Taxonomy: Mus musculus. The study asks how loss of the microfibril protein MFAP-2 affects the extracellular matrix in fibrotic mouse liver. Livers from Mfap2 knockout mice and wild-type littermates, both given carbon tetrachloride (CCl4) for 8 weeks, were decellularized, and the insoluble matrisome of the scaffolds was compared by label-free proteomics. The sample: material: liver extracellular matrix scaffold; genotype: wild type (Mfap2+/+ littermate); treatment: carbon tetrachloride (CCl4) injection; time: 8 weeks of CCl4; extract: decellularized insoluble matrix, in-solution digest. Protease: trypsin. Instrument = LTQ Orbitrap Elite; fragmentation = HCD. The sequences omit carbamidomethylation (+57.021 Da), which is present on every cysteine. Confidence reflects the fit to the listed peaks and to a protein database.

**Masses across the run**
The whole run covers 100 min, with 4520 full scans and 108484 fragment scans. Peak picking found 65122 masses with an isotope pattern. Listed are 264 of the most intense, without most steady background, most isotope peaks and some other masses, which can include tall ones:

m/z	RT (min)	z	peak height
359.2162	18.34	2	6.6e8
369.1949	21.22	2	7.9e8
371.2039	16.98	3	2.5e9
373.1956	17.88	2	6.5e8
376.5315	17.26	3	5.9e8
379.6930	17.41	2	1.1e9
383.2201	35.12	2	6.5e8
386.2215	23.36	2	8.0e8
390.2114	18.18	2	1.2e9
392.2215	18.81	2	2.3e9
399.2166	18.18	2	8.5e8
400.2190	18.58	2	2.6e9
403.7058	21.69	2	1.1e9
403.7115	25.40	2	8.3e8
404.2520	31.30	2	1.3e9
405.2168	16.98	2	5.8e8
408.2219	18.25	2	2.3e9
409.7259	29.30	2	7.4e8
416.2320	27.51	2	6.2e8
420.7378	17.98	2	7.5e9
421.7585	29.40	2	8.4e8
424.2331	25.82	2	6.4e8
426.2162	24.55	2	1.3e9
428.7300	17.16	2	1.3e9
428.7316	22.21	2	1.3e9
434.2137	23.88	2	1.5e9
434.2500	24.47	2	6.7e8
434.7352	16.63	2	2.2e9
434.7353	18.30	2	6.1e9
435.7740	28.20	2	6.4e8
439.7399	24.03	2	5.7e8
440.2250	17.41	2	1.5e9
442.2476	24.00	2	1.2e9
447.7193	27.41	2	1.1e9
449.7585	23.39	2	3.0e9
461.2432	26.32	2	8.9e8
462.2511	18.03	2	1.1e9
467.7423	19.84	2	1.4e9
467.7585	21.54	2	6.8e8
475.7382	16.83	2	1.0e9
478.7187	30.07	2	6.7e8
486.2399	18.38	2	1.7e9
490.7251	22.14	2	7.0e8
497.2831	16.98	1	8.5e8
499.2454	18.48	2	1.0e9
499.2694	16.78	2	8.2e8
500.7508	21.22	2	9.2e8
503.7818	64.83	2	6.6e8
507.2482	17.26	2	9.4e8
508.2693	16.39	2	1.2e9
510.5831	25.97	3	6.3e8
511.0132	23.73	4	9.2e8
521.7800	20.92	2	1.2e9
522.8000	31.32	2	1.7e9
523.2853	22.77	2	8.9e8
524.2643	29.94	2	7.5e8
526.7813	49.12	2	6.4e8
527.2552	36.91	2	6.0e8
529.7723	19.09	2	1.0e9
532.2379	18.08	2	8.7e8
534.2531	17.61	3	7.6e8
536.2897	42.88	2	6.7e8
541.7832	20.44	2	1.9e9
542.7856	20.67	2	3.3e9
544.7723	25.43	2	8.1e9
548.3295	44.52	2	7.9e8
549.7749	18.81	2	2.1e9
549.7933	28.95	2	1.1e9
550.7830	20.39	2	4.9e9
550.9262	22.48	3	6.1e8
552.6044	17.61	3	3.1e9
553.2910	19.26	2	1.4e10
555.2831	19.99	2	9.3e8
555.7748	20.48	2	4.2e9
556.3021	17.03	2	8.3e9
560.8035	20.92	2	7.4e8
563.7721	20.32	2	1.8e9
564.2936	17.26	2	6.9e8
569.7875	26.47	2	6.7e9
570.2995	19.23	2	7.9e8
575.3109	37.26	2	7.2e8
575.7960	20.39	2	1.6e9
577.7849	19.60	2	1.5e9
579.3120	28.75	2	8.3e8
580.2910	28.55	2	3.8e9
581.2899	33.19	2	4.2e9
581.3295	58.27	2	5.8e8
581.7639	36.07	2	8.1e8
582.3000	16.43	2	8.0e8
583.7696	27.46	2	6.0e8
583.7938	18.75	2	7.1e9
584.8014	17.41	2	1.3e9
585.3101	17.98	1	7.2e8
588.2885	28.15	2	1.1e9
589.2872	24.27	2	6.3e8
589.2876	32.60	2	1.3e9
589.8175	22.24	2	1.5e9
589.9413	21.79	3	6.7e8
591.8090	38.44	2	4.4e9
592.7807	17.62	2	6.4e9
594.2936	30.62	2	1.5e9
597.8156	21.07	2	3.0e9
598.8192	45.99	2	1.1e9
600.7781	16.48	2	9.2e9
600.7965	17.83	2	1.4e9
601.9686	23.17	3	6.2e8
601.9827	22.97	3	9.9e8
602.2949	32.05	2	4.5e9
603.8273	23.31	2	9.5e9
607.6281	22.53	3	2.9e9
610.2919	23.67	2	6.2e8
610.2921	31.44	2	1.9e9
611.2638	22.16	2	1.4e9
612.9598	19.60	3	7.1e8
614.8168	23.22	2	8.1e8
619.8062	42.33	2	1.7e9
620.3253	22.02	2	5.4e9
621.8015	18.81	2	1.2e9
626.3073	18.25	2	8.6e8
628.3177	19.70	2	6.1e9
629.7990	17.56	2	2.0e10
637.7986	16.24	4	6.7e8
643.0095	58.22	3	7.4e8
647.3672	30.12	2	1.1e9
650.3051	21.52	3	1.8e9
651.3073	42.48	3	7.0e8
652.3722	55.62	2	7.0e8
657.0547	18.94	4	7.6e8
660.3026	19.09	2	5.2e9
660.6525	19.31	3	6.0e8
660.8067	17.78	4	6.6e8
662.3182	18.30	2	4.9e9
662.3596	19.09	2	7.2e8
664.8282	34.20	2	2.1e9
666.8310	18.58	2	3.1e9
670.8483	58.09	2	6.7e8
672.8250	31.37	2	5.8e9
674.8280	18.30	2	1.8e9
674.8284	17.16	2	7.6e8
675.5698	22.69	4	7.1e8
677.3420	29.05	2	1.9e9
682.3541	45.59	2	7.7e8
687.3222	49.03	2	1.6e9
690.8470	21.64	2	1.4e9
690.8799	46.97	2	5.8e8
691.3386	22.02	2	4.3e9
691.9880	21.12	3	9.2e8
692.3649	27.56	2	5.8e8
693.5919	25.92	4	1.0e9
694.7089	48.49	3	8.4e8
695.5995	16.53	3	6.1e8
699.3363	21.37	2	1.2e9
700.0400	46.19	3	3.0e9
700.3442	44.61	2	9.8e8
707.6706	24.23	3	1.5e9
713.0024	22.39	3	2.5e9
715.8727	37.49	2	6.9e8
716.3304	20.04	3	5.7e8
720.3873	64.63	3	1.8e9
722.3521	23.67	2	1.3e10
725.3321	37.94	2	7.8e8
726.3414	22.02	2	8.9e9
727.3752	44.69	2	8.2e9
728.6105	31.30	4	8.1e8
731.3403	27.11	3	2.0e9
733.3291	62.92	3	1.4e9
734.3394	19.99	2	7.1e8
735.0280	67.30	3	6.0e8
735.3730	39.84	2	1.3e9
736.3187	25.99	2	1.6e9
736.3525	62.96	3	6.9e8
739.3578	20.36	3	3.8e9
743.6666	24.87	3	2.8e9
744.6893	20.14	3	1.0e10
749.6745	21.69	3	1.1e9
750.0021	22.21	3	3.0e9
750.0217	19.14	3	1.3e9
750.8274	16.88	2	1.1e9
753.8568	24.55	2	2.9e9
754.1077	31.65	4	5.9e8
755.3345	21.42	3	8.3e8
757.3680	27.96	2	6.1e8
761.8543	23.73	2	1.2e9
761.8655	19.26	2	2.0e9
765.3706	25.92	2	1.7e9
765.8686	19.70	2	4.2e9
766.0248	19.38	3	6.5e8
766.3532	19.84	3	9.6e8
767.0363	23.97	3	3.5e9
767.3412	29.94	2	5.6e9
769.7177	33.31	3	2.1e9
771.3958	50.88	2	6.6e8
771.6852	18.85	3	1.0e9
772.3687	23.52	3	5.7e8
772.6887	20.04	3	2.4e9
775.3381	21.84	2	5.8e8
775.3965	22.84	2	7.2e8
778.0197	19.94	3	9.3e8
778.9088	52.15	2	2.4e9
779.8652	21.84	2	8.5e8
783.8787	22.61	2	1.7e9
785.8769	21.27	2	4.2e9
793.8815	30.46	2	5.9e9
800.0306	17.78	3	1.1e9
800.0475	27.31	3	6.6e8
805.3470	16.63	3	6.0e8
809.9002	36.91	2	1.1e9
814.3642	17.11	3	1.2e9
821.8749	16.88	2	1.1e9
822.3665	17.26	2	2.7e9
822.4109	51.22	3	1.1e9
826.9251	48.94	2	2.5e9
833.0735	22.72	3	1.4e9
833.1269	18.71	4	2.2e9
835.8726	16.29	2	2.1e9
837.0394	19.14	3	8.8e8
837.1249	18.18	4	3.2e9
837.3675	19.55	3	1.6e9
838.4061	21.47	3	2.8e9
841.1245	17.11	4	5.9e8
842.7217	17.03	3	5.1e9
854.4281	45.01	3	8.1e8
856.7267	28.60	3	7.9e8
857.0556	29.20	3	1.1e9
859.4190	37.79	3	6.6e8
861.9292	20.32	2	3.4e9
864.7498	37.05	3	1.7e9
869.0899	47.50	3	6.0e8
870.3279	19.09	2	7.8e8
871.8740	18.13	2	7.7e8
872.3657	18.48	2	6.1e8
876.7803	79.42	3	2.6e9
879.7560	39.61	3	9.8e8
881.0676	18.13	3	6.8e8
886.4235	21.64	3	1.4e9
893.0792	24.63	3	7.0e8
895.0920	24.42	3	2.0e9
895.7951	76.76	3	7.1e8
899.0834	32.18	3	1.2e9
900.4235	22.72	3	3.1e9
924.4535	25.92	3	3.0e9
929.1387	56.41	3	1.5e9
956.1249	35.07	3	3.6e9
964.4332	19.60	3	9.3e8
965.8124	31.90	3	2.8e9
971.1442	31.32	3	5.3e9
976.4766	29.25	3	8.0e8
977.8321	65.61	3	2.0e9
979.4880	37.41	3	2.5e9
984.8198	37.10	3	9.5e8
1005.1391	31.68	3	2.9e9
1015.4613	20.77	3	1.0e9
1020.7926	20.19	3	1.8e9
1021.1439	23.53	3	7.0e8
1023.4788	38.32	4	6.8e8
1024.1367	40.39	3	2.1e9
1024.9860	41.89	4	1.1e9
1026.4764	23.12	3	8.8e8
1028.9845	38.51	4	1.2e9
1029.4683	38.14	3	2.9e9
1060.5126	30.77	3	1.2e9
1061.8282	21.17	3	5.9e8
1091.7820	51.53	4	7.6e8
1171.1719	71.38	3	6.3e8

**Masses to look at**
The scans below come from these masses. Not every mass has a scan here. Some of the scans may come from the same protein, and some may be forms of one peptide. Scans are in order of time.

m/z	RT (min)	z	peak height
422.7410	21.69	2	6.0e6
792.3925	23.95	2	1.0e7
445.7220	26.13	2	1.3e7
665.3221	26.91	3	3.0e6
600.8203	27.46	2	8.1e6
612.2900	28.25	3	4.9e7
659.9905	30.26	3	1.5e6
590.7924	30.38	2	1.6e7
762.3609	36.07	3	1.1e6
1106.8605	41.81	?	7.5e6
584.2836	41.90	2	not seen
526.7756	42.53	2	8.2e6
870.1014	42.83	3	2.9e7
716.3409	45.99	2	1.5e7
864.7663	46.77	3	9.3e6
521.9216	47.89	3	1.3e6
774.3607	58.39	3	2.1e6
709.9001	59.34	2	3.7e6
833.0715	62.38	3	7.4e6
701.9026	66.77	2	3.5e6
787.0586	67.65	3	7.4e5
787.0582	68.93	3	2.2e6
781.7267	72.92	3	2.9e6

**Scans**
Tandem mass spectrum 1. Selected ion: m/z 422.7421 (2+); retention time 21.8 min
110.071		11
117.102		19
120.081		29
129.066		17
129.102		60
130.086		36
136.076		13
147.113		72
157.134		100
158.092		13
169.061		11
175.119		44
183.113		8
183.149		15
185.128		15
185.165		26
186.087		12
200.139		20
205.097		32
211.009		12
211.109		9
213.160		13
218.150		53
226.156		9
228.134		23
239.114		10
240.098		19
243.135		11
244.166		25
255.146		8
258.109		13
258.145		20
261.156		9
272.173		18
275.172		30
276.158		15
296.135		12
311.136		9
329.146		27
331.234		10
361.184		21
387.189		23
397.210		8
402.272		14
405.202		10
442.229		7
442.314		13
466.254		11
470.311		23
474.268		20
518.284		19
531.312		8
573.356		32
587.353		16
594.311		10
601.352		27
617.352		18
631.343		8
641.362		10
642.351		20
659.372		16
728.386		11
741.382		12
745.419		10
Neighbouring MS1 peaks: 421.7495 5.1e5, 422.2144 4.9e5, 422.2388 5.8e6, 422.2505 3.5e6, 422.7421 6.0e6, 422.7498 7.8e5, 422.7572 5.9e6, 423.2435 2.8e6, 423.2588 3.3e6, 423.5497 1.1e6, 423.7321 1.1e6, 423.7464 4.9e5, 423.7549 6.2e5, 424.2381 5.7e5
Interpretation: VQVLEEK
Confidence: 95%
Other candidates: none in contention
From: EMILIN-2 (Emilin2, Q8K482)
Annotated peaks:
* 147.11 = y1
* 276.16 = y2
* 405.20 = y3
* 518.28 = y4
* 617.35 = y5
* 745.42 = y6
* 228.13 = b2
* 129.10 = y1-18
* 130.09 = y1-17
* 258.15 = y2-18
* 387.19 = y3-18
* 728.39 = y6-17
* 211.11 = b2-17
* 200.14 = a2

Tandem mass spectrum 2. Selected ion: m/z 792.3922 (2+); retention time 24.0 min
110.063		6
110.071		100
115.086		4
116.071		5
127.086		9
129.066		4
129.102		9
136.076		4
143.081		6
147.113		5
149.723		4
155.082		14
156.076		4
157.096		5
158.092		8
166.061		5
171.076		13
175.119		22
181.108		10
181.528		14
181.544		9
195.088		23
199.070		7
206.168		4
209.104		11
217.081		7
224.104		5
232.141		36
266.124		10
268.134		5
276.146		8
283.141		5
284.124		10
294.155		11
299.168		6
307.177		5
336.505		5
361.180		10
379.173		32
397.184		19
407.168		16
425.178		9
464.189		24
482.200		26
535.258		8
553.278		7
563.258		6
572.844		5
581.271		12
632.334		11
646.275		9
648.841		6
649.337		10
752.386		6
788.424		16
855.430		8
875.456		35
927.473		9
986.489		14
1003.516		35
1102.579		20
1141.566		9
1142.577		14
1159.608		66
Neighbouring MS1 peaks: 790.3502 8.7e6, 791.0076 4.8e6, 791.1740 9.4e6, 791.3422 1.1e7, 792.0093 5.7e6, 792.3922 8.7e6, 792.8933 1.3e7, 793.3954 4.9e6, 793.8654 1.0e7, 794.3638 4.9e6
Interpretation: ESAHGVQSGVSAIEGR
Confidence: 99%
Other candidates: none in contention
From: EMILIN-2 (Emilin2, Q8K482)
Annotated peaks:
* 175.12 = y1
* 232.14 = y2
* 361.18 = y3
* 632.33 = y6
* 788.42 = y8
* 875.46 = y9
* 1003.52 = y10
* 1102.58 = y11
* 1159.61 = y12
* 648.84 = y13^2
* 217.08 = b2
* 425.18 = b4
* 482.20 = b5
* 581.27 = b6
* 158.09 = y1-17
* 986.49 = y10-17
* 1142.58 = y12-17
* 199.07 = b2-18
* 407.17 = b4-18
* 464.19 = b5-18
* 563.26 = b6-18
* 397.18 = a4
* 129.10 = GV-28 internal
* 157.10 = GV internal
* 181.11 = AH-28 internal
* 195.09 = HG internal
* 209.10 = AH internal
* 266.12 = AHG internal
* 294.16 = HGV internal
* 110.07 = imm. H

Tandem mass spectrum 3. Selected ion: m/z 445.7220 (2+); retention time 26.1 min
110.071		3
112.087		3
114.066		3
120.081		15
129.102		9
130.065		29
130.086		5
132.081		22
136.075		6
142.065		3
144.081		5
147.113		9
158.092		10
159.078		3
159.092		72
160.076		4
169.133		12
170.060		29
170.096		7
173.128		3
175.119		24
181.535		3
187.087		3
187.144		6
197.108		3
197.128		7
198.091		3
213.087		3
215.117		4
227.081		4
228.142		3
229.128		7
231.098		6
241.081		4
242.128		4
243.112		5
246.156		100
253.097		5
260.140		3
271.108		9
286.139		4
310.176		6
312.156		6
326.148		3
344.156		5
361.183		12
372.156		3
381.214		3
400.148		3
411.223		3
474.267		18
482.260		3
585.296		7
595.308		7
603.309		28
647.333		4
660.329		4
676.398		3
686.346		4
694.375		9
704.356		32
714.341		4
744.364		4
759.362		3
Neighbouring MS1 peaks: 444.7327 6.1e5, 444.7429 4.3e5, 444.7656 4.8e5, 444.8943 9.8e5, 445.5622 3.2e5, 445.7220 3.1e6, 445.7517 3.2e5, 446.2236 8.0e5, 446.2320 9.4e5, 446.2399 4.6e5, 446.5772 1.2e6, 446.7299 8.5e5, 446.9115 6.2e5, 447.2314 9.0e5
Interpretation: WTELDAR
Confidence: 99%
Other candidates: none in contention
From: EMILIN-2 (Emilin2, Q8K482)
Annotated peaks:
* 175.12 = y1
* 246.16 = y2
* 361.18 = y3
* 474.27 = y4
* 603.31 = y5
* 704.36 = y6
* 158.09 = y1-17
* 229.13 = y2-17
* 344.16 = y3-17
* 585.30 = y5-18
* 686.35 = y6-18
* 260.14 = a2
* 213.09 = TE-18 internal
* 231.10 = TE internal
* 112.09 = imm. R-17
* 159.09 = imm. W
Likely also present: VPVDVAYK, charge 2, m/z 445.75; its peaks: y1 147.11, b2 197.13, y2 310.18, y3 381.21, b4 411.22, y5 595.31, y6 694.38

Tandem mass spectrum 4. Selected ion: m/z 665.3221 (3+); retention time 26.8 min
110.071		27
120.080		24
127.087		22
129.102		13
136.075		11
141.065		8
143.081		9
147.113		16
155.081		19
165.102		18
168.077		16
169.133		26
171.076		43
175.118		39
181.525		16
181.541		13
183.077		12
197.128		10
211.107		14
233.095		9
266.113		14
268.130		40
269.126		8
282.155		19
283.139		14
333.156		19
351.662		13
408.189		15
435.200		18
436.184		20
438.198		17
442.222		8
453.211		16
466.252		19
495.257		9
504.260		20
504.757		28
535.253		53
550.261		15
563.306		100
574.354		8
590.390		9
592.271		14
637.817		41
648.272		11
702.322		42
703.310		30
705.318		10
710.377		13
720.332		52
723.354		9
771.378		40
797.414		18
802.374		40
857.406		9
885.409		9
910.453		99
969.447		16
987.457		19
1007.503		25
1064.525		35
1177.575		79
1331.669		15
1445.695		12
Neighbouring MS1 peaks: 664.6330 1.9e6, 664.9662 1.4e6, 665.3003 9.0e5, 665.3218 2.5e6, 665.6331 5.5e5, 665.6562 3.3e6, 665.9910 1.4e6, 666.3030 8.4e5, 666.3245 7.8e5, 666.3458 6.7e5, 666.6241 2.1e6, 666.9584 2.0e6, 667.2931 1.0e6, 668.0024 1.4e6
Interpretation: QGPP[+15.9949]GPP[+15.9949]GPP[+15.9949]GPP[+15.9949]SFPGPHR
Confidence: 70%
Other candidates: none in contention
From: Collagen alpha-1(XVIII) chain (Col18a1, P39061), if the peptide is right
Annotated peaks:
* 175.12 = y1
* 466.25 = y4
* 563.31 = y5
* 282.16 = y5^2
* 710.38 = y6
* 797.41 = y7
* 910.45 = y8
* 1007.50 = y9
* 504.26 = y9^2
* 1064.53 = y10
* 1177.58 = y11
* 637.82 = y12^2
* 1331.67 = y13
* 771.38 = y15^2
* 283.14 = b3
* 453.21 = b5
* 550.26 = b6
* 720.33 = b8
* 987.46 = b11
* 495.26 = y9-18^2
* 168.08 = b2-18
* 266.11 = b3-17
* 435.20 = b5-18
* 436.18 = b5-17
* 702.32 = b8-18
* 703.31 = b8-17
* 969.45 = b11-18
* 127.09 = GP-28 internal
* 143.08 = P[+15.9949]G-28 internal
* 155.08 = GP internal
* 171.08 = P[+15.9949]G internal
* 211.11 = PP[+15.9949] internal
* 268.13 = GPP[+15.9949] internal
* 438.20 = P[+15.9949]GPP[+15.9949]G internal
* 535.25 = PP[+15.9949]GPP[+15.9949]G internal
* 110.07 = imm. H
* 120.08 = imm. F

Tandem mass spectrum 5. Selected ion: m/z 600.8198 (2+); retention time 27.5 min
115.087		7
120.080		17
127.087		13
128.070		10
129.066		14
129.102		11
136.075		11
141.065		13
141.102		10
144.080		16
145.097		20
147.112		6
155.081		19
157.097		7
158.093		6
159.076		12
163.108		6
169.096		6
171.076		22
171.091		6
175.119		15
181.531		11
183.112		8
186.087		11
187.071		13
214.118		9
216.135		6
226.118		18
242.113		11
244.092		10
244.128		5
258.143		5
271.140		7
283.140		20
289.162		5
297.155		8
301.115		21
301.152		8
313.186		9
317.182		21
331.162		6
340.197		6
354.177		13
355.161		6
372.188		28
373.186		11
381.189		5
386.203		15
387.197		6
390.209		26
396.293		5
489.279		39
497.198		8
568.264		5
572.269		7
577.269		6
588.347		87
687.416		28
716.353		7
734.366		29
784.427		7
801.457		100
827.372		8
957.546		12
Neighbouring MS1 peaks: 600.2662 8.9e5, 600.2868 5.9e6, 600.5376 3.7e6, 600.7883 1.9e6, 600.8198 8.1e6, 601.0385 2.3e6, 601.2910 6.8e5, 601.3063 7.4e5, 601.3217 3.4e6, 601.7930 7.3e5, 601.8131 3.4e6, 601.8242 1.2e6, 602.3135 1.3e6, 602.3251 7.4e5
Interpretation: AGDGVNVVVTGGR
Confidence: 99%
Other candidates: none in contention
From: EMILIN-2 (Emilin2, Q8K482)
Annotated peaks:
* 175.12 = y1
* 289.16 = y3
* 390.21 = y4
* 489.28 = y5
* 588.35 = y6
* 687.42 = y7
* 801.46 = y8
* 957.55 = y10
* 129.07 = b2
* 244.09 = b3
* 301.12 = b4
* 158.09 = y1-17
* 373.19 = y4-17
* 784.43 = y8-17
* 497.20 = b6-17
* 129.10 = GV-28 internal
* 141.07 = TG-18 internal
* 157.10 = GV internal
* 159.08 = TG internal
* 214.12 = VN internal
* 258.14 = VTG internal
* 271.14 = GVN internal
* 313.19 = VNV internal

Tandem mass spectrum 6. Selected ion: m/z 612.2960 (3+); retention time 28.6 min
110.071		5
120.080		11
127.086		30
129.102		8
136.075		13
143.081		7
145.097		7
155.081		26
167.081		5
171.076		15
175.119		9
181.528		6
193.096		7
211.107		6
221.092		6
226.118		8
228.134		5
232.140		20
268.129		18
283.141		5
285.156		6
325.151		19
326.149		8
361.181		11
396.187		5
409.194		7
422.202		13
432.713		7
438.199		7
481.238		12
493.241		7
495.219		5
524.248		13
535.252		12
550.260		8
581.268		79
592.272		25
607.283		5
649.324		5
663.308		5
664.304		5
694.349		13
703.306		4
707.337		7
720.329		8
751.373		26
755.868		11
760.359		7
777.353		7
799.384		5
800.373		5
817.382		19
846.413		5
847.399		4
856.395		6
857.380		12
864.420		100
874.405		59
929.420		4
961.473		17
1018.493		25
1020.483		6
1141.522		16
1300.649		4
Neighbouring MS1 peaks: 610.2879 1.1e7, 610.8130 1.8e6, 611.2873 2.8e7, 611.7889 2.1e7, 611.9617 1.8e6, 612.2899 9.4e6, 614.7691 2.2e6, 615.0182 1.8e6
Interpretation: GPP[+15.9949]GPP[+15.9949]GPQGPP[+15.9949]GIGYEGR
Confidence: 65%
Other candidates: none in contention
From: Collagen alpha-1(XVIII) chain (Col18a1, P39061), if the peptide is right
Annotated peaks:
* 175.12 = y1
* 232.14 = y2
* 361.18 = y3
* 524.25 = y4
* 581.27 = y5
* 694.35 = y6
* 751.37 = y7
* 864.42 = y8
* 432.71 = y8^2
* 961.47 = y9
* 481.24 = y9^2
* 1018.49 = y10
* 707.34 = y14^2
* 755.87 = y15^2
* 155.08 = b2
* 268.13 = b3
* 325.15 = b4
* 422.20 = b5
* 535.25 = b6
* 592.27 = b7
* 817.38 = b9
* 874.41 = b10
* 1141.52 = b13
* 846.41 = y8-18
* 847.40 = y8-17
* 856.40 = b10-18
* 857.38 = b10-17
* 127.09 = a2
* 143.08 = P[+15.9949]G-28 internal
* 171.08 = P[+15.9949]G internal
* 193.10 = GY-28 internal
* 211.11 = PP[+15.9949] internal
* 221.09 = GY internal
* 226.12 = PQ internal
* 228.13 = GIG internal
* 283.14 = GPQ internal
* 396.19 = P[+15.9949]GPQ internal
* 438.20 = P[+15.9949]GPP[+15.9949]G internal
* 493.24 = PP[+15.9949]GPQ internal
* 550.26 = PP[+15.9949]GPQG internal
* 136.08 = imm. Y

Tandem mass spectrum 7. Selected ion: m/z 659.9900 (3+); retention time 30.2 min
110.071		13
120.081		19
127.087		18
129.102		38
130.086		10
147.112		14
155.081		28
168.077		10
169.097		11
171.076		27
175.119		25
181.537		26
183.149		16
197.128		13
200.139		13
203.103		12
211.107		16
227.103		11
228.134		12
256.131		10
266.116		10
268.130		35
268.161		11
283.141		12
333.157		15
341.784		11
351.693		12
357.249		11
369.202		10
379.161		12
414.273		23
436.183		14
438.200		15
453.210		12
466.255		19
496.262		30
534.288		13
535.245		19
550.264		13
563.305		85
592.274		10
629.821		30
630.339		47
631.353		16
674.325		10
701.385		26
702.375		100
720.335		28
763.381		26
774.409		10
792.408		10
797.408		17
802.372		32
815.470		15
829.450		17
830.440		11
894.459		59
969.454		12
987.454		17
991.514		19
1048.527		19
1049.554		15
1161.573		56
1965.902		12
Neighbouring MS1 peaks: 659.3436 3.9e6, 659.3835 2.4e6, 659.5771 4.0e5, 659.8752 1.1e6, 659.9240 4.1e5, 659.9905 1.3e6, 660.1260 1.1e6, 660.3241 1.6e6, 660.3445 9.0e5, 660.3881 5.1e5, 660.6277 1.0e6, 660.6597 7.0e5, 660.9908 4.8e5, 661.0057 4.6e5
Interpretation: QGPP[+15.9949]GPP[+15.9949]GPP[+15.9949]GPPSFPGPHR
Confidence: 70%
Other candidates: none in contention
From: Collagen alpha-1(XVIII) chain (Col18a1, P39061), if the peptide is right
Annotated peaks:
* 175.12 = y1
* 466.26 = y4
* 563.31 = y5
* 797.41 = y7
* 894.46 = y8
* 991.51 = y9
* 496.26 = y9^2
* 1048.53 = y10
* 1161.57 = y11
* 629.82 = y12^2
* 763.38 = y15^2
* 283.14 = b3
* 453.21 = b5
* 550.26 = b6
* 720.34 = b8
* 987.45 = b11
* 168.08 = b2-18
* 266.12 = b3-17
* 379.16 = b4-17
* 436.18 = b5-17
* 969.45 = b11-18
* 127.09 = GP-28 internal
* 155.08 = GP internal
* 171.08 = P[+15.9949]G internal
* 211.11 = PP[+15.9949] internal
* 268.13 = GPP[+15.9949] internal
* 438.20 = P[+15.9949]GPP[+15.9949]G internal
* 110.07 = imm. H
* 120.08 = imm. F

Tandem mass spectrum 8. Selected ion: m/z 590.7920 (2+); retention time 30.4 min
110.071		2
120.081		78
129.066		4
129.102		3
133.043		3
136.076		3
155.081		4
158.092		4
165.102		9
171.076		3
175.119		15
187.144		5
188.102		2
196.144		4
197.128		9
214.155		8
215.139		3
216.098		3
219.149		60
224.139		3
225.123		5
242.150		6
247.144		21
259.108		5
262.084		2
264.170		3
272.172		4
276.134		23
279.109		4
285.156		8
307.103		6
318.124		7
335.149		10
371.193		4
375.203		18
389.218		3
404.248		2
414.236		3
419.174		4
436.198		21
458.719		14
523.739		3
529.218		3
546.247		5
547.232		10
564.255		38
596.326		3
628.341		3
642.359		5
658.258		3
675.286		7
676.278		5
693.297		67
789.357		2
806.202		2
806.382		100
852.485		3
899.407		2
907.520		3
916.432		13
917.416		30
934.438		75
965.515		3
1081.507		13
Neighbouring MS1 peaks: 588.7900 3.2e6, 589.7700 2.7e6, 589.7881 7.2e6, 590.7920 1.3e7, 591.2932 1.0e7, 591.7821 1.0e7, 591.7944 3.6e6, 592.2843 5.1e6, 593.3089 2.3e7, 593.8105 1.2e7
Interpretation: VFQLEQTCR
Confidence: 99%
Other candidates: none in contention
From: EMILIN-2 (Emilin2, Q8K482)
Annotated peaks:
* 175.12 = y1
* 335.15 = y2
* 436.20 = y3
* 564.26 = y4
* 693.30 = y5
* 806.38 = y6
* 934.44 = y7
* 1081.51 = y8
* 247.14 = b2
* 375.20 = b3
* 158.09 = y1-17
* 318.12 = y2-17
* 419.17 = y3-17
* 546.25 = y4-18
* 547.23 = y4-17
* 675.29 = y5-18
* 789.36 = y6-17
* 916.43 = y7-18
* 917.42 = y7-17
* 458.72 = y7-18^2
* 219.15 = a2
* 214.16 = QL-28 internal
* 242.15 = QL internal
* 262.08 = TC internal
* 276.13 = FQ internal
* 371.19 = QLE internal
* 389.22 = FQL internal
* 120.08 = imm. F
* 133.04 = imm. C(cam)

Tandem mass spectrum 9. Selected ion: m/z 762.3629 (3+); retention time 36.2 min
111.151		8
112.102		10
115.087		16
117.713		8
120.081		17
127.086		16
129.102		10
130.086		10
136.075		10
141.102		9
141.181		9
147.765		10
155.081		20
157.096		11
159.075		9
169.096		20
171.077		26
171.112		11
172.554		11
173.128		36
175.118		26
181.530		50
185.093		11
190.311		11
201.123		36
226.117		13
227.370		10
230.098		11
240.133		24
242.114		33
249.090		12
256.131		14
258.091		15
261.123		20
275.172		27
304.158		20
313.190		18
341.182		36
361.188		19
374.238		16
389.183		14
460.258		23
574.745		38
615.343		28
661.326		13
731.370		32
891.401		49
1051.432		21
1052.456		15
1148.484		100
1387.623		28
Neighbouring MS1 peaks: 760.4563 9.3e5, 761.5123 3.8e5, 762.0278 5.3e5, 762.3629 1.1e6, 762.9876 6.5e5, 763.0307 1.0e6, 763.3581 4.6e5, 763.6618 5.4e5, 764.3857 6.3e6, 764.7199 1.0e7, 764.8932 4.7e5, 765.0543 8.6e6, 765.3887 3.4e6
Interpretation: TVGTVPSPGTPAAPCCGQLEER via the M+1 peak
Confidence: 90%
Other candidates: none in contention
From: EMILIN-2 (Emilin2, Q8K482)
Annotated peaks:
* 175.12 = y1
* 304.16 = y2
* 731.37 = y6
* 891.40 = y7
* 1051.43 = y8
* 1148.48 = y9
* 574.75 = y9^2
* 1387.62 = y12
* 201.12 = b2
* 240.13 = b3-18
* 341.18 = b4-18
* 173.13 = a2
* 127.09 = PG-28 internal
* 129.10 = VG-28 internal
* 141.10 = PA-28 internal
* 155.08 = PG internal
* 157.10 = VG internal
* 159.08 = GT internal
* 169.10 = PA internal
* 185.09 = PS internal
* 230.10 = PC-28 internal
* 242.11 = SPG internal
* 256.13 = PGT internal
* 258.09 = PC internal

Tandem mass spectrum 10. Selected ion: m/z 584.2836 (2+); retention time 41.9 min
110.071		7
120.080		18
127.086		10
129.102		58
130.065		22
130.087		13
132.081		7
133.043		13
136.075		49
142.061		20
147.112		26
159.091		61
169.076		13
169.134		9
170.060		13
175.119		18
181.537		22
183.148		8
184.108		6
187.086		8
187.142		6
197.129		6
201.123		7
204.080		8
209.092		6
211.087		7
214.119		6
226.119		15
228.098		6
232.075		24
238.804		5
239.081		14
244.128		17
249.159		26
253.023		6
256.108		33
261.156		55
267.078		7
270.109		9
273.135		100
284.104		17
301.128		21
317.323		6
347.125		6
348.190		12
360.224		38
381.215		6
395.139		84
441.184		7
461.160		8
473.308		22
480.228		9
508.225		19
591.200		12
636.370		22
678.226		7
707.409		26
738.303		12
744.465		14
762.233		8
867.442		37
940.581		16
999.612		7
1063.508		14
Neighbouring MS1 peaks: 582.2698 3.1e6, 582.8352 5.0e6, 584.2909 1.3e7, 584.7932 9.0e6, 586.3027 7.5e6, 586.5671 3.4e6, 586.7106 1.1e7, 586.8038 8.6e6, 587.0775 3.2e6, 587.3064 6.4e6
Interpretation: NWCAYIVNK
Confidence: 99%
Other candidates: none in contention
From: EMILIN-2 (Emilin2, Q8K482)
Annotated peaks:
* 147.11 = y1
* 261.16 = y2
* 360.22 = y3
* 473.31 = y4
* 636.37 = y5
* 707.41 = y6
* 867.44 = y7
* 301.13 = b2
* 461.16 = b3
* 129.10 = y1-18
* 130.09 = y1-17
* 244.13 = y2-17
* 284.10 = b2-17
* 273.14 = a2
* 204.08 = CA-28 internal
* 214.12 = VN internal
* 232.08 = CA internal
* 348.19 = AYI internal
* 395.14 = CAY internal
* 508.23 = CAYI internal
* 133.04 = imm. C(cam)
* 136.08 = imm. Y
* 159.09 = imm. W

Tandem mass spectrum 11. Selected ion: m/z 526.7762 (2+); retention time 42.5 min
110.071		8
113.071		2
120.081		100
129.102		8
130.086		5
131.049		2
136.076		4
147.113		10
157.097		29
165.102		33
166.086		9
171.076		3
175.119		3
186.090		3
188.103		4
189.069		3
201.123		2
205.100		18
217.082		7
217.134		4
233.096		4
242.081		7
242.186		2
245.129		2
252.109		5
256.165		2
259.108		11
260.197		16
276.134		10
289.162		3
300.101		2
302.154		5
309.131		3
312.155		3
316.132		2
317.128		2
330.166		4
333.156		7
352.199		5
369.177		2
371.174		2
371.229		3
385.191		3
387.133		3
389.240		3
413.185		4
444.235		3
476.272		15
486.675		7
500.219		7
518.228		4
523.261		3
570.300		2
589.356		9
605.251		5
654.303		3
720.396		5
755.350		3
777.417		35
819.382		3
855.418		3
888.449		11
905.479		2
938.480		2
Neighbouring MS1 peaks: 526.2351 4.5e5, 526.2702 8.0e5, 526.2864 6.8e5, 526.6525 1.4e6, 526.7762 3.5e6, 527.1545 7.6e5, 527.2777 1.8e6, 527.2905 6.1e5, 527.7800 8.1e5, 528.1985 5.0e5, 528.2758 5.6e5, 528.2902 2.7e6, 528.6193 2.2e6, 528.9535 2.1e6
Interpretation: FQGMISELK
Confidence: 99%
Other candidates: none in contention
From: Collagen alpha-1(XVIII) chain (Col18a1, P39061)
Annotated peaks:
* 147.11 = y1
* 260.20 = y2
* 389.24 = y3
* 476.27 = y4
* 589.36 = y5
* 720.40 = y6
* 777.42 = y7
* 905.48 = y8
* 276.13 = b2
* 333.16 = b3
* 129.10 = y1-18
* 130.09 = y1-17
* 242.19 = y2-18
* 371.23 = y3-18
* 888.45 = y8-17
* 444.24 = y8-18^2
* 259.11 = b2-17
* 316.13 = b3-17
* 189.07 = GM internal
* 201.12 = IS internal
* 217.08 = SE internal
* 302.15 = GMI internal
* 312.16 = ISE-18 internal
* 317.13 = QGM internal
* 330.17 = ISE internal
* 120.08 = imm. F

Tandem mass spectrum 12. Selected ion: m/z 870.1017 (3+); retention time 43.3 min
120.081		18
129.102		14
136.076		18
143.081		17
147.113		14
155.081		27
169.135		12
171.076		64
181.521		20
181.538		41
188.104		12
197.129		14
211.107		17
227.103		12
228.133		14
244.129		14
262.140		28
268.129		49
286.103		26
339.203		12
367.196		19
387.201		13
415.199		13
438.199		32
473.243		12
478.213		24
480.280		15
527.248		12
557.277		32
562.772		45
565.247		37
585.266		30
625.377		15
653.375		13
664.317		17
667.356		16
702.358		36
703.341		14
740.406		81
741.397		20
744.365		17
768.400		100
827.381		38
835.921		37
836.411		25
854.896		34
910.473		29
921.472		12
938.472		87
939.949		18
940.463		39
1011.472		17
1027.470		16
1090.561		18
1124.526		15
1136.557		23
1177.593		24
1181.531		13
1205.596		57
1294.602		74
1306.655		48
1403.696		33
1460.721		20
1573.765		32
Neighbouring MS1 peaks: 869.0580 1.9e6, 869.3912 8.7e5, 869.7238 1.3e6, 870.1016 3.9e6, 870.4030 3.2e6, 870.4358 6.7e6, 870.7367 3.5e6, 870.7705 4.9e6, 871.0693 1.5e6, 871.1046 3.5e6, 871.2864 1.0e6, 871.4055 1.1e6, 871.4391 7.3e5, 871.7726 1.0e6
Interpretation: DGVGRP[+15.9949]GLP[+15.9949]GPP[+15.9949]GPP[+15.9949]GPVIYVSSEDK
Confidence: 60%
Other candidates: none in contention
From: Collagen alpha-1(XVIII) chain (Col18a1, P39061), if the peptide is right
Annotated peaks:
* 147.11 = y1
* 262.14 = y2
* 478.21 = y4
* 565.25 = y5
* 664.32 = y6
* 827.38 = y7
* 940.46 = y8
* 1306.66 = y12
* 1403.70 = y13
* 702.36 = y13^2
* 1460.72 = y14
* 1573.77 = y15
* 835.92 = y16^2
* 768.40 = b8
* 938.47 = b10
* 1205.60 = b13
* 129.10 = y1-18
* 244.13 = a3
* 740.41 = a8
* 910.47 = a10
* 1177.59 = a13
* 268.13 = P[+15.9949]GP internal
* 367.20 = P[+15.9949]GPV internal
* 438.20 = P[+15.9949]GPP[+15.9949]G internal
* 480.28 = P[+15.9949]GPVI internal
* 136.08 = imm. Y

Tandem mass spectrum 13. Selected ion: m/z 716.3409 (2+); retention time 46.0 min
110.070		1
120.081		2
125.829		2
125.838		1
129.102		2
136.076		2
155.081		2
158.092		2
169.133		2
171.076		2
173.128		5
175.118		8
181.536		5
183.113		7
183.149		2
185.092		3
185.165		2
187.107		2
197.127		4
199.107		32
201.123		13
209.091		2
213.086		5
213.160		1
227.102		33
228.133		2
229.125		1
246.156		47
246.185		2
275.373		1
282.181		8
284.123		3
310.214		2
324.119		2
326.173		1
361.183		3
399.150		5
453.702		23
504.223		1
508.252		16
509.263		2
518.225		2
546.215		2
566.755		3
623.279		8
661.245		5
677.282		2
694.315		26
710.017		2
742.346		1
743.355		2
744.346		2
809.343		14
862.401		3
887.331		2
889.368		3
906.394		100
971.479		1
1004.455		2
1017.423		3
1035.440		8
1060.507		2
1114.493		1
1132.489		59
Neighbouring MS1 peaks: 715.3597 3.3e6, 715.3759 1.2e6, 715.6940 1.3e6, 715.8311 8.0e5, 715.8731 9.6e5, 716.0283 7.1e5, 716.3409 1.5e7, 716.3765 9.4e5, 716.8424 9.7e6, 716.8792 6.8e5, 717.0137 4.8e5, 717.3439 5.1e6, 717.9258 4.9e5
Interpretation: LSVPEPDADFDAR
Confidence: 99%
Other candidates: none in contention
From: EMILIN-2 (Emilin2, Q8K482)
Annotated peaks:
* 175.12 = y1
* 246.16 = y2
* 361.18 = y3
* 508.25 = y4
* 623.28 = y5
* 694.32 = y6
* 809.34 = y7
* 906.39 = y8
* 453.70 = y8^2
* 1035.44 = y9
* 518.23 = y9^2
* 1132.49 = y10
* 566.76 = y10^2
* 201.12 = b2
* 158.09 = y1-17
* 889.37 = y8-17
* 1017.42 = y9-18
* 183.11 = b2-18
* 282.18 = b3-18
* 173.13 = a2
* 169.13 = VP-28 internal
* 185.09 = PD-28 internal
* 187.11 = SV internal
* 197.13 = VP internal
* 199.11 = PE-28 internal
* 209.09 = PE-18 internal
* 213.09 = PD internal
* 227.10 = PE internal
* 284.12 = PDA internal
* 326.17 = VPE internal
* 399.15 = PDAD internal
* 661.25 = PDADFD internal
* 120.08 = imm. F

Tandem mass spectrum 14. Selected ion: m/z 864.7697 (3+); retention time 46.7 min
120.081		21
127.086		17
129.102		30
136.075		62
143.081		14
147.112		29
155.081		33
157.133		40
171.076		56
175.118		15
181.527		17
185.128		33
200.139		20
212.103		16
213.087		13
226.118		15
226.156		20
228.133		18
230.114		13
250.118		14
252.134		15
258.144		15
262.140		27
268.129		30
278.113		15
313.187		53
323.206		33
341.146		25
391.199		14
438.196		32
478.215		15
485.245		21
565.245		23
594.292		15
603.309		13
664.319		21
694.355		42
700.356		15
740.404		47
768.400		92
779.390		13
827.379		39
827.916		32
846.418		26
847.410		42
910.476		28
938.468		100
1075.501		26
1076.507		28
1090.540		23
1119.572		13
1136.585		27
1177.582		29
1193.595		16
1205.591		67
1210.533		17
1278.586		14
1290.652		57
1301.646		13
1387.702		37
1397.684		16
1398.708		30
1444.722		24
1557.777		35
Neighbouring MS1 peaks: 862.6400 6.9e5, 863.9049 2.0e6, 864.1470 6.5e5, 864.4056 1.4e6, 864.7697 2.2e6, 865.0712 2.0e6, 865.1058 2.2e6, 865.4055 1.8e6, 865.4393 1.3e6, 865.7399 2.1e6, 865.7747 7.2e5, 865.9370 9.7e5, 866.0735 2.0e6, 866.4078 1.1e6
Interpretation: DGVGRP[+15.9949]GLP[+15.9949]GPP[+15.9949]GPPGPVIYVSSEDK
Confidence: 70%
Other candidates: none in contention
From: Collagen alpha-1(XVIII) chain (Col18a1, P39061), if the peptide is right
Annotated peaks:
* 147.11 = y1
* 262.14 = y2
* 478.22 = y4
* 565.25 = y5
* 664.32 = y6
* 827.38 = y7
* 1136.59 = y10
* 1193.60 = y11
* 1290.65 = y12
* 1387.70 = y13
* 694.36 = y13^2
* 1444.72 = y14
* 1557.78 = y15
* 779.39 = y15^2
* 827.92 = y16^2
* 485.25 = b5
* 768.40 = b8
* 938.47 = b10
* 1205.59 = b13
* 603.31 = b13^2
* 700.36 = b15^2
* 129.10 = y1-18
* 1119.57 = y10-17
* 847.41 = y17-18^2
* 594.29 = b13-18^2
* 740.40 = a8
* 910.48 = a10
* 127.09 = GP-28 internal
* 143.08 = P[+15.9949]G-28 internal
* 155.08 = GP internal
* 171.08 = P[+15.9949]G internal
* 252.13 = GPP internal
* 268.13 = P[+15.9949]GP internal
* 438.20 = P[+15.9949]GPP[+15.9949]G internal
* 136.08 = imm. Y

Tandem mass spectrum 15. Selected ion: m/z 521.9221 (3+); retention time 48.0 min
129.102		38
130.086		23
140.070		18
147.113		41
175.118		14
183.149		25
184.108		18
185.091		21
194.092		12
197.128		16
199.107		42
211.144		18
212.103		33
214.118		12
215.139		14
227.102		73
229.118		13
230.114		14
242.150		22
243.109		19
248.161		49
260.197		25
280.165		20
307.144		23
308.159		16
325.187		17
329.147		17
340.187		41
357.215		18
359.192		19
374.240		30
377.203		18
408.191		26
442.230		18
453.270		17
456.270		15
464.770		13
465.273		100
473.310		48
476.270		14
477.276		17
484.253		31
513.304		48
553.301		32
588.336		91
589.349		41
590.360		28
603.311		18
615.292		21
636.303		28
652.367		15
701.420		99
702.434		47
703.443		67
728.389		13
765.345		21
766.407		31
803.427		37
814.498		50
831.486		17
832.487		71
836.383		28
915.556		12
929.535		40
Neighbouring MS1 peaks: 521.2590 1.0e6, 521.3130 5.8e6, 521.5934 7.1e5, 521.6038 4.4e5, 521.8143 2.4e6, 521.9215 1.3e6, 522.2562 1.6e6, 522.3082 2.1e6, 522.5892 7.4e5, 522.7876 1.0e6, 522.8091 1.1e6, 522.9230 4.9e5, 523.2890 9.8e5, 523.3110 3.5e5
Interpretation: LQNQMLAELDTCK
Confidence: 90%
Other candidates: none in contention
From: EMILIN-2 (Emilin2, Q8K482)
Annotated peaks:
* 147.11 = y1
* 307.14 = y2
* 408.19 = y3
* 636.30 = y5
* 765.35 = y6
* 836.38 = y7
* 242.15 = b2
* 484.25 = b4
* 615.29 = b5
* 129.10 = y1-18
* 130.09 = y1-17
Likely also present: LPEILVETK, charge 2, m/z 521.31; its peaks: b2 211.14, y2 248.16, b3 340.19, y3 377.20, b4 453.27, y4 476.27, y7 831.49

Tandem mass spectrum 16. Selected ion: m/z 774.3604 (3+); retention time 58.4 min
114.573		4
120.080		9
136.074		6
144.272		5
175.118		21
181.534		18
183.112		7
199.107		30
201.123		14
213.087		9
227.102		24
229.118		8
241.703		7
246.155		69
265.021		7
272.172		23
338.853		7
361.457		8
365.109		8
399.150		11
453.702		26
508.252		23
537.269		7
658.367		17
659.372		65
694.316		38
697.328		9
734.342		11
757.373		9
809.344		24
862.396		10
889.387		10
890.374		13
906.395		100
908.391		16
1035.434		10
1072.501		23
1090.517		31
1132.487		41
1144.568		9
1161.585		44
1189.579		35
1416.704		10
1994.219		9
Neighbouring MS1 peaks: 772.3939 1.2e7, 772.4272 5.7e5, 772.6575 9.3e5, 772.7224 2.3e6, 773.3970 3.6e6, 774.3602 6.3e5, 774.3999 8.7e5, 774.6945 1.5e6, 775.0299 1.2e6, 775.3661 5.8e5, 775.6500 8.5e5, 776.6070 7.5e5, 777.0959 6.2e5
Compared with scan 13, the neutral mass is about 889.39 Da heavier. Shared peaks include scan 13's y2, y4, y6, y7, y8, y8^2, y9 and y10. Moved by the same mass: scan 13's b2 to 1090.52 (b9 here).
Interpretation: LDNEFDRLSVPEPDADFDAR
Confidence: 99%
Other candidates: none in contention
From: EMILIN-2 (Emilin2, Q8K482)
Annotated peaks:
* 175.12 = y1
* 246.16 = y2
* 508.25 = y4
* 694.32 = y6
* 809.34 = y7
* 906.40 = y8
* 453.70 = y8^2
* 1035.43 = y9
* 1132.49 = y10
* 229.12 = b2
* 1090.52 = b9
* 1189.58 = b10
* 1072.50 = b9-18
* 201.12 = a2
* 1161.59 = a10
* 199.11 = PE-28 internal
* 213.09 = PD internal
* 227.10 = PE internal
* 399.15 = PDAD internal
* 120.08 = imm. F

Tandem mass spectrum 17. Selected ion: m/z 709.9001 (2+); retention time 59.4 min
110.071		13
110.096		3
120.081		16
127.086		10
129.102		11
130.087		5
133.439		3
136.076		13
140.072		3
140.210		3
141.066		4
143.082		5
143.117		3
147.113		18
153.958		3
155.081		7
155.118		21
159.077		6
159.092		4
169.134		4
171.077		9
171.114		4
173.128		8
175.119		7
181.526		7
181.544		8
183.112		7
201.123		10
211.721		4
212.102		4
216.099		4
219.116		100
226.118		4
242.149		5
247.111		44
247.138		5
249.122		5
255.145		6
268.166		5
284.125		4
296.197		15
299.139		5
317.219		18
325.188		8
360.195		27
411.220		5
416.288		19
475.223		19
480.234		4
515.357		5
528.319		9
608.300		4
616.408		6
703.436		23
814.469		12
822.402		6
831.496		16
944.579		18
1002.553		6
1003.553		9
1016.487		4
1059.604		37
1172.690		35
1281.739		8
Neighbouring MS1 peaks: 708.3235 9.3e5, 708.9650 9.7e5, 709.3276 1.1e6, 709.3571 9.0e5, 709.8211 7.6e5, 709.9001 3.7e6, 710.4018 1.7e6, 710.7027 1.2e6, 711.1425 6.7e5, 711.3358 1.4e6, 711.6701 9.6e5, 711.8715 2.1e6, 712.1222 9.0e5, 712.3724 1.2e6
Interpretation: M[+15.9949]VLDLQSTVVGLK
Confidence: 99%
Other candidates: none in contention
From: EMILIN-2 (Emilin2, Q8K482)
Annotated peaks:
* 147.11 = y1
* 317.22 = y3
* 416.29 = y4
* 515.36 = y5
* 616.41 = y6
* 703.44 = y7
* 831.50 = y8
* 944.58 = y9
* 1059.60 = y10
* 1172.69 = y11
* 247.11 = b2
* 360.20 = b3
* 475.22 = b4
* 129.10 = y1-18
* 130.09 = y1-17
* 814.47 = y8-17
* 183.11 = b2-64
* 296.20 = b3-64
* 219.12 = a2
* 143.12 = GL-28 internal
* 171.11 = GL internal
* 173.13 = TV-28 internal
* 201.12 = TV internal
* 216.10 = QS internal
* 242.15 = LQ internal

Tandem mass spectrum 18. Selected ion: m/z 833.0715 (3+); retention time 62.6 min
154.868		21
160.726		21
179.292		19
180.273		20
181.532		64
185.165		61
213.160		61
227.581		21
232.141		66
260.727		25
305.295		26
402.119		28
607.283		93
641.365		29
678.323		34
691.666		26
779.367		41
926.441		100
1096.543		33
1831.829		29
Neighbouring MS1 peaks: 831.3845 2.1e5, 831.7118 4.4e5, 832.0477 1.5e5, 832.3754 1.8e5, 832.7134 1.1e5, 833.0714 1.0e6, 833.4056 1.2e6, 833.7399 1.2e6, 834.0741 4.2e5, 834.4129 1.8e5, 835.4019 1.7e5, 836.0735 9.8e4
Interpretation: VLVNDGDVYNPNTGIFTAPYDGR
Confidence: 90%
Other candidates: none in contention
From: EMILIN-2 (Emilin2, Q8K482)
Annotated peaks:
* 232.14 = y2
* 607.28 = y5
* 678.32 = y6
* 779.37 = y7
* 926.44 = y8
* 1096.54 = y10
* 213.16 = b2
* 185.17 = a2

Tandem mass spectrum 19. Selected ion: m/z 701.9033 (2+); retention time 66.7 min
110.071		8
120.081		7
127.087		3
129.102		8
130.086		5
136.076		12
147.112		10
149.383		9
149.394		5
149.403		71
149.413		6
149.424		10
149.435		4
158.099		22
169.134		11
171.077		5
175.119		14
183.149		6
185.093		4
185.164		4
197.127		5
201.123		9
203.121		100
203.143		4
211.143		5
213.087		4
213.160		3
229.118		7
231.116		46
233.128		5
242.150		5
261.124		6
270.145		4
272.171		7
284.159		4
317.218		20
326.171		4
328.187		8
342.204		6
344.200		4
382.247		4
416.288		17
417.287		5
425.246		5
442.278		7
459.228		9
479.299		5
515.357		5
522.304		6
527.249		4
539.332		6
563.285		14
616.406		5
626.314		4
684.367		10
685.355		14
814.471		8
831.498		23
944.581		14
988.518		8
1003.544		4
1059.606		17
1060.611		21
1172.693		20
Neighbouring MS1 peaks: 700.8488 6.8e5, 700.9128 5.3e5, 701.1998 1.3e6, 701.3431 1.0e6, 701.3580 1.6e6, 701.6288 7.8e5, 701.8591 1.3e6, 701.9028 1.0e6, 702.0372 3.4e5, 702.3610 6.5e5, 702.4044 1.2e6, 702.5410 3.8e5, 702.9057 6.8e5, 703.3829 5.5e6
Relative to scan 17, this peptide measures about 15.99 Da lighter. Recurring here: scan 17's y3, y4, y5, y6, y8, y9, y10 and y11. Shifted by that mass: that scan's b2 to 231.12, b3 to 344.20, b4 to 459.23.
Interpretation: MVLDLQSTVVGLK
Confidence: 99%
Other candidates: none in contention
From: EMILIN-2 (Emilin2, Q8K482)
Annotated peaks:
* 147.11 = y1
* 317.22 = y3
* 416.29 = y4
* 515.36 = y5
* 616.41 = y6
* 831.50 = y8
* 944.58 = y9
* 1059.61 = y10
* 1172.69 = y11
* 231.12 = b2
* 344.20 = b3
* 459.23 = b4
* 129.10 = y1-18
* 130.09 = y1-17
* 814.47 = y8-17
* 203.12 = a2
* 185.16 = VL-28 internal
* 201.12 = TV internal
* 213.16 = VL internal
* 229.12 = LD internal
* 242.15 = LQ internal
* 328.19 = VLD internal
* 342.20 = LDL internal
* 1060.61 = y10+i

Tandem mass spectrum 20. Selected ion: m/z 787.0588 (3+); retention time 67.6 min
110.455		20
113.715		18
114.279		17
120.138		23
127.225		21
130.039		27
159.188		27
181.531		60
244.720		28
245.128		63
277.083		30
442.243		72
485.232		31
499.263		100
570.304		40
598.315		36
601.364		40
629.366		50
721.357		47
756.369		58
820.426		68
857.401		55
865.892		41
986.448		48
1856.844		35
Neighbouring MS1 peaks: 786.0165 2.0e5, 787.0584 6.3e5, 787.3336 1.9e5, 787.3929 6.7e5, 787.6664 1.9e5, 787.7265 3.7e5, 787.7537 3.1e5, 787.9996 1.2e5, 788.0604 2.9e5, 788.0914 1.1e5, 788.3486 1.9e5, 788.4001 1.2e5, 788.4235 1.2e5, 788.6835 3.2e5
Interpretation: TGLPFLP[+15.9949]GSSGVIMETGEAGPP[+15.9949]GR
Confidence: 30%
Other candidates: TGLPFLPGSSGVIM[+15.9949]ETGEAGPP[+15.9949]GR, probability 5%
From: EMILIN-2 (Emilin2, Q8K482), if the peptide is right
Annotated peaks, taking the likeliest candidate:
* 442.24 = y4
* 499.26 = y5
* 570.30 = y6
* 756.37 = y8
* 857.40 = y9
* 986.45 = y10
* 865.89 = y18^2
* 629.37 = b6
* 245.13 = PF internal

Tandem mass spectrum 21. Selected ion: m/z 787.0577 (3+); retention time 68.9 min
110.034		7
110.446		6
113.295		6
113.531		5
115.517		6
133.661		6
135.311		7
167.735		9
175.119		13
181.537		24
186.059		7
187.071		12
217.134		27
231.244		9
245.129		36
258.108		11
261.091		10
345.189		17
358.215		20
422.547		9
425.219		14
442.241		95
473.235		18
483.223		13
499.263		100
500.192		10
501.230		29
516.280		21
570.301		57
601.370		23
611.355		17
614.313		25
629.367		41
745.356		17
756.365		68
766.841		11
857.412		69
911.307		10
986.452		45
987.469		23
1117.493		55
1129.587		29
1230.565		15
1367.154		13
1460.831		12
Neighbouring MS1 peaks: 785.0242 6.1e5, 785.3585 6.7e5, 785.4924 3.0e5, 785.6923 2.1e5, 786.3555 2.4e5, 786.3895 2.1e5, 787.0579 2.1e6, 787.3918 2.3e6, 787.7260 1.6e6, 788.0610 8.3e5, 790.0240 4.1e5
Interpretation: TGLPFLP[+15.9949]GSSGVIMETGEAGPP[+15.9949]GR
Confidence: 40%
Other candidates: none in contention
From: EMILIN-2 (Emilin2, Q8K482), if the peptide is right
Annotated peaks:
* 175.12 = y1
* 345.19 = y3
* 442.24 = y4
* 499.26 = y5
* 570.30 = y6
* 756.37 = y8
* 857.41 = y9
* 986.45 = y10
* 1117.49 = y11
* 1230.57 = y12
* 516.28 = b5
* 629.37 = b6
* 1129.59 = b12
* 425.22 = y4-17
* 987.47 = y20-17^2
* 611.36 = b6-18
* 601.37 = a6
* 187.07 = GE internal
* 217.13 = PF-28 internal
* 245.13 = PF internal
* 258.11 = P[+15.9949]GS internal
* 261.09 = ME internal
* 358.22 = LPF internal
* 501.23 = P[+15.9949]GSSGV internal

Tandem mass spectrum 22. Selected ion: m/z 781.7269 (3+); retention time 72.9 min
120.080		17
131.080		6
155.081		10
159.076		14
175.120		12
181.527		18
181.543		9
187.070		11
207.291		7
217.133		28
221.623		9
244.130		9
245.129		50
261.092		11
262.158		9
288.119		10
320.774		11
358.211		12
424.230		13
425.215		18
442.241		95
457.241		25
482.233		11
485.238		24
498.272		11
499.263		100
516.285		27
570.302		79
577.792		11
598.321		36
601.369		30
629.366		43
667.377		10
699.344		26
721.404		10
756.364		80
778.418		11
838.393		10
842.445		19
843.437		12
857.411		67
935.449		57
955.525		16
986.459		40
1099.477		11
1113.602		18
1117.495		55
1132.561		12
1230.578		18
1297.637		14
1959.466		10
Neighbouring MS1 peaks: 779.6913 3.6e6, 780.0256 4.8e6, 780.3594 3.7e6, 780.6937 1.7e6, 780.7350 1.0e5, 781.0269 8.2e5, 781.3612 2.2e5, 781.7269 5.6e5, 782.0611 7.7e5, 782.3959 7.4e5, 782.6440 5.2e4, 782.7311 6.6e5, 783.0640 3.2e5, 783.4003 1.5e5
Interpretation: TGLPFLPGSSGVIMETGEAGPP[+15.9949]GR
Confidence: 70%
Other candidates: none in contention
From: EMILIN-2 (Emilin2, Q8K482), if the peptide is right
Annotated peaks:
* 175.12 = y1
* 442.24 = y4
* 221.62 = y4^2
* 499.26 = y5
* 570.30 = y6
* 699.34 = y7
* 756.36 = y8
* 857.41 = y9
* 986.46 = y10
* 1117.50 = y11
* 1230.58 = y12
* 159.08 = b2
* 516.29 = b5
* 629.37 = b6
* 1113.60 = b12
* 424.23 = y4-18
* 425.22 = y4-17
* 482.23 = y5-17
* 1099.48 = y11-18
* 498.27 = b5-18
* 131.08 = a2
* 601.37 = a6
* 155.08 = PG internal
* 187.07 = GE internal
* 217.13 = PF-28 internal
* 244.13 = SGV internal
* 245.13 = PF internal
* 261.09 = ME internal
* 288.12 = ETG internal
* 358.21 = LPF internal
* 485.24 = PGSSGV internal
* 120.08 = imm. F

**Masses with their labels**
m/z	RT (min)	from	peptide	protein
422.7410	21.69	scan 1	VQVLEEK	Emilin2
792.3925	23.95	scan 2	ESAHGVQSGVSAIEGR	Emilin2
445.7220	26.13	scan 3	WTELDAR	Emilin2
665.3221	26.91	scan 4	QGPP[+15.9949]GPP[+15.9949]GPP[+15.9949]GPP[+15.9949]SFPGPHR (uncertain)	Col18a1, if the peptide is right
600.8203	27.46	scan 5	AGDGVNVVVTGGR	Emilin2
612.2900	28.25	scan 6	GPP[+15.9949]GPP[+15.9949]GPQGPP[+15.9949]GIGYEGR (uncertain)	Col18a1, if the peptide is right
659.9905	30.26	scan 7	QGPP[+15.9949]GPP[+15.9949]GPP[+15.9949]GPPSFPGPHR (uncertain)	Col18a1, if the peptide is right
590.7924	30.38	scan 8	VFQLEQTCR	Emilin2
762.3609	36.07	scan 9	TVGTVPSPGTPAAPCCGQLEER via the M+1 peak	Emilin2
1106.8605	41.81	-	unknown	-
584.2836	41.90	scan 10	NWCAYIVNK	Emilin2
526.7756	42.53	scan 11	FQGMISELK	Col18a1
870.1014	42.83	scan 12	DGVGRP[+15.9949]GLP[+15.9949]GPP[+15.9949]GPP[+15.9949]GPVIYVSSEDK (uncertain)	Col18a1, if the peptide is right
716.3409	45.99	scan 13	LSVPEPDADFDAR	Emilin2
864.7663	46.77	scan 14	DGVGRP[+15.9949]GLP[+15.9949]GPP[+15.9949]GPPGPVIYVSSEDK (uncertain)	Col18a1, if the peptide is right
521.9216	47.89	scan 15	LQNQMLAELDTCK	Emilin2
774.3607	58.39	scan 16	LDNEFDRLSVPEPDADFDAR	Emilin2
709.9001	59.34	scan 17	M[+15.9949]VLDLQSTVVGLK	Emilin2
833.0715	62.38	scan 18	VLVNDGDVYNPNTGIFTAPYDGR	Emilin2
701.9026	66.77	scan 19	MVLDLQSTVVGLK	Emilin2
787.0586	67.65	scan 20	TGLPFLP[+15.9949]GSSGVIMETGEAGPP[+15.9949]GR (only a guess)	Emilin2, if the peptide is right
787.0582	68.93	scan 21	TGLPFLP[+15.9949]GSSGVIMETGEAGPP[+15.9949]GR (only a guess)	Emilin2, if the peptide is right
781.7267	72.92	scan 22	TGLPFLPGSSGVIMETGEAGPP[+15.9949]GR (uncertain)	Emilin2, if the peptide is right

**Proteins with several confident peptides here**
- Scans 1, 2, 3, 5, 8, 9, 10, 13, 15, 16, 17, 18 and 19: 12 peptides of EMILIN-2 (Emilin2, Q8K482). These scans cover residues 49-57, 187-193, 200-212, 435-461, 651-672, 676-713, 950-972 and 1037-1049 of its 1074 residues. Scans 20, 21 and 22 may belong here too.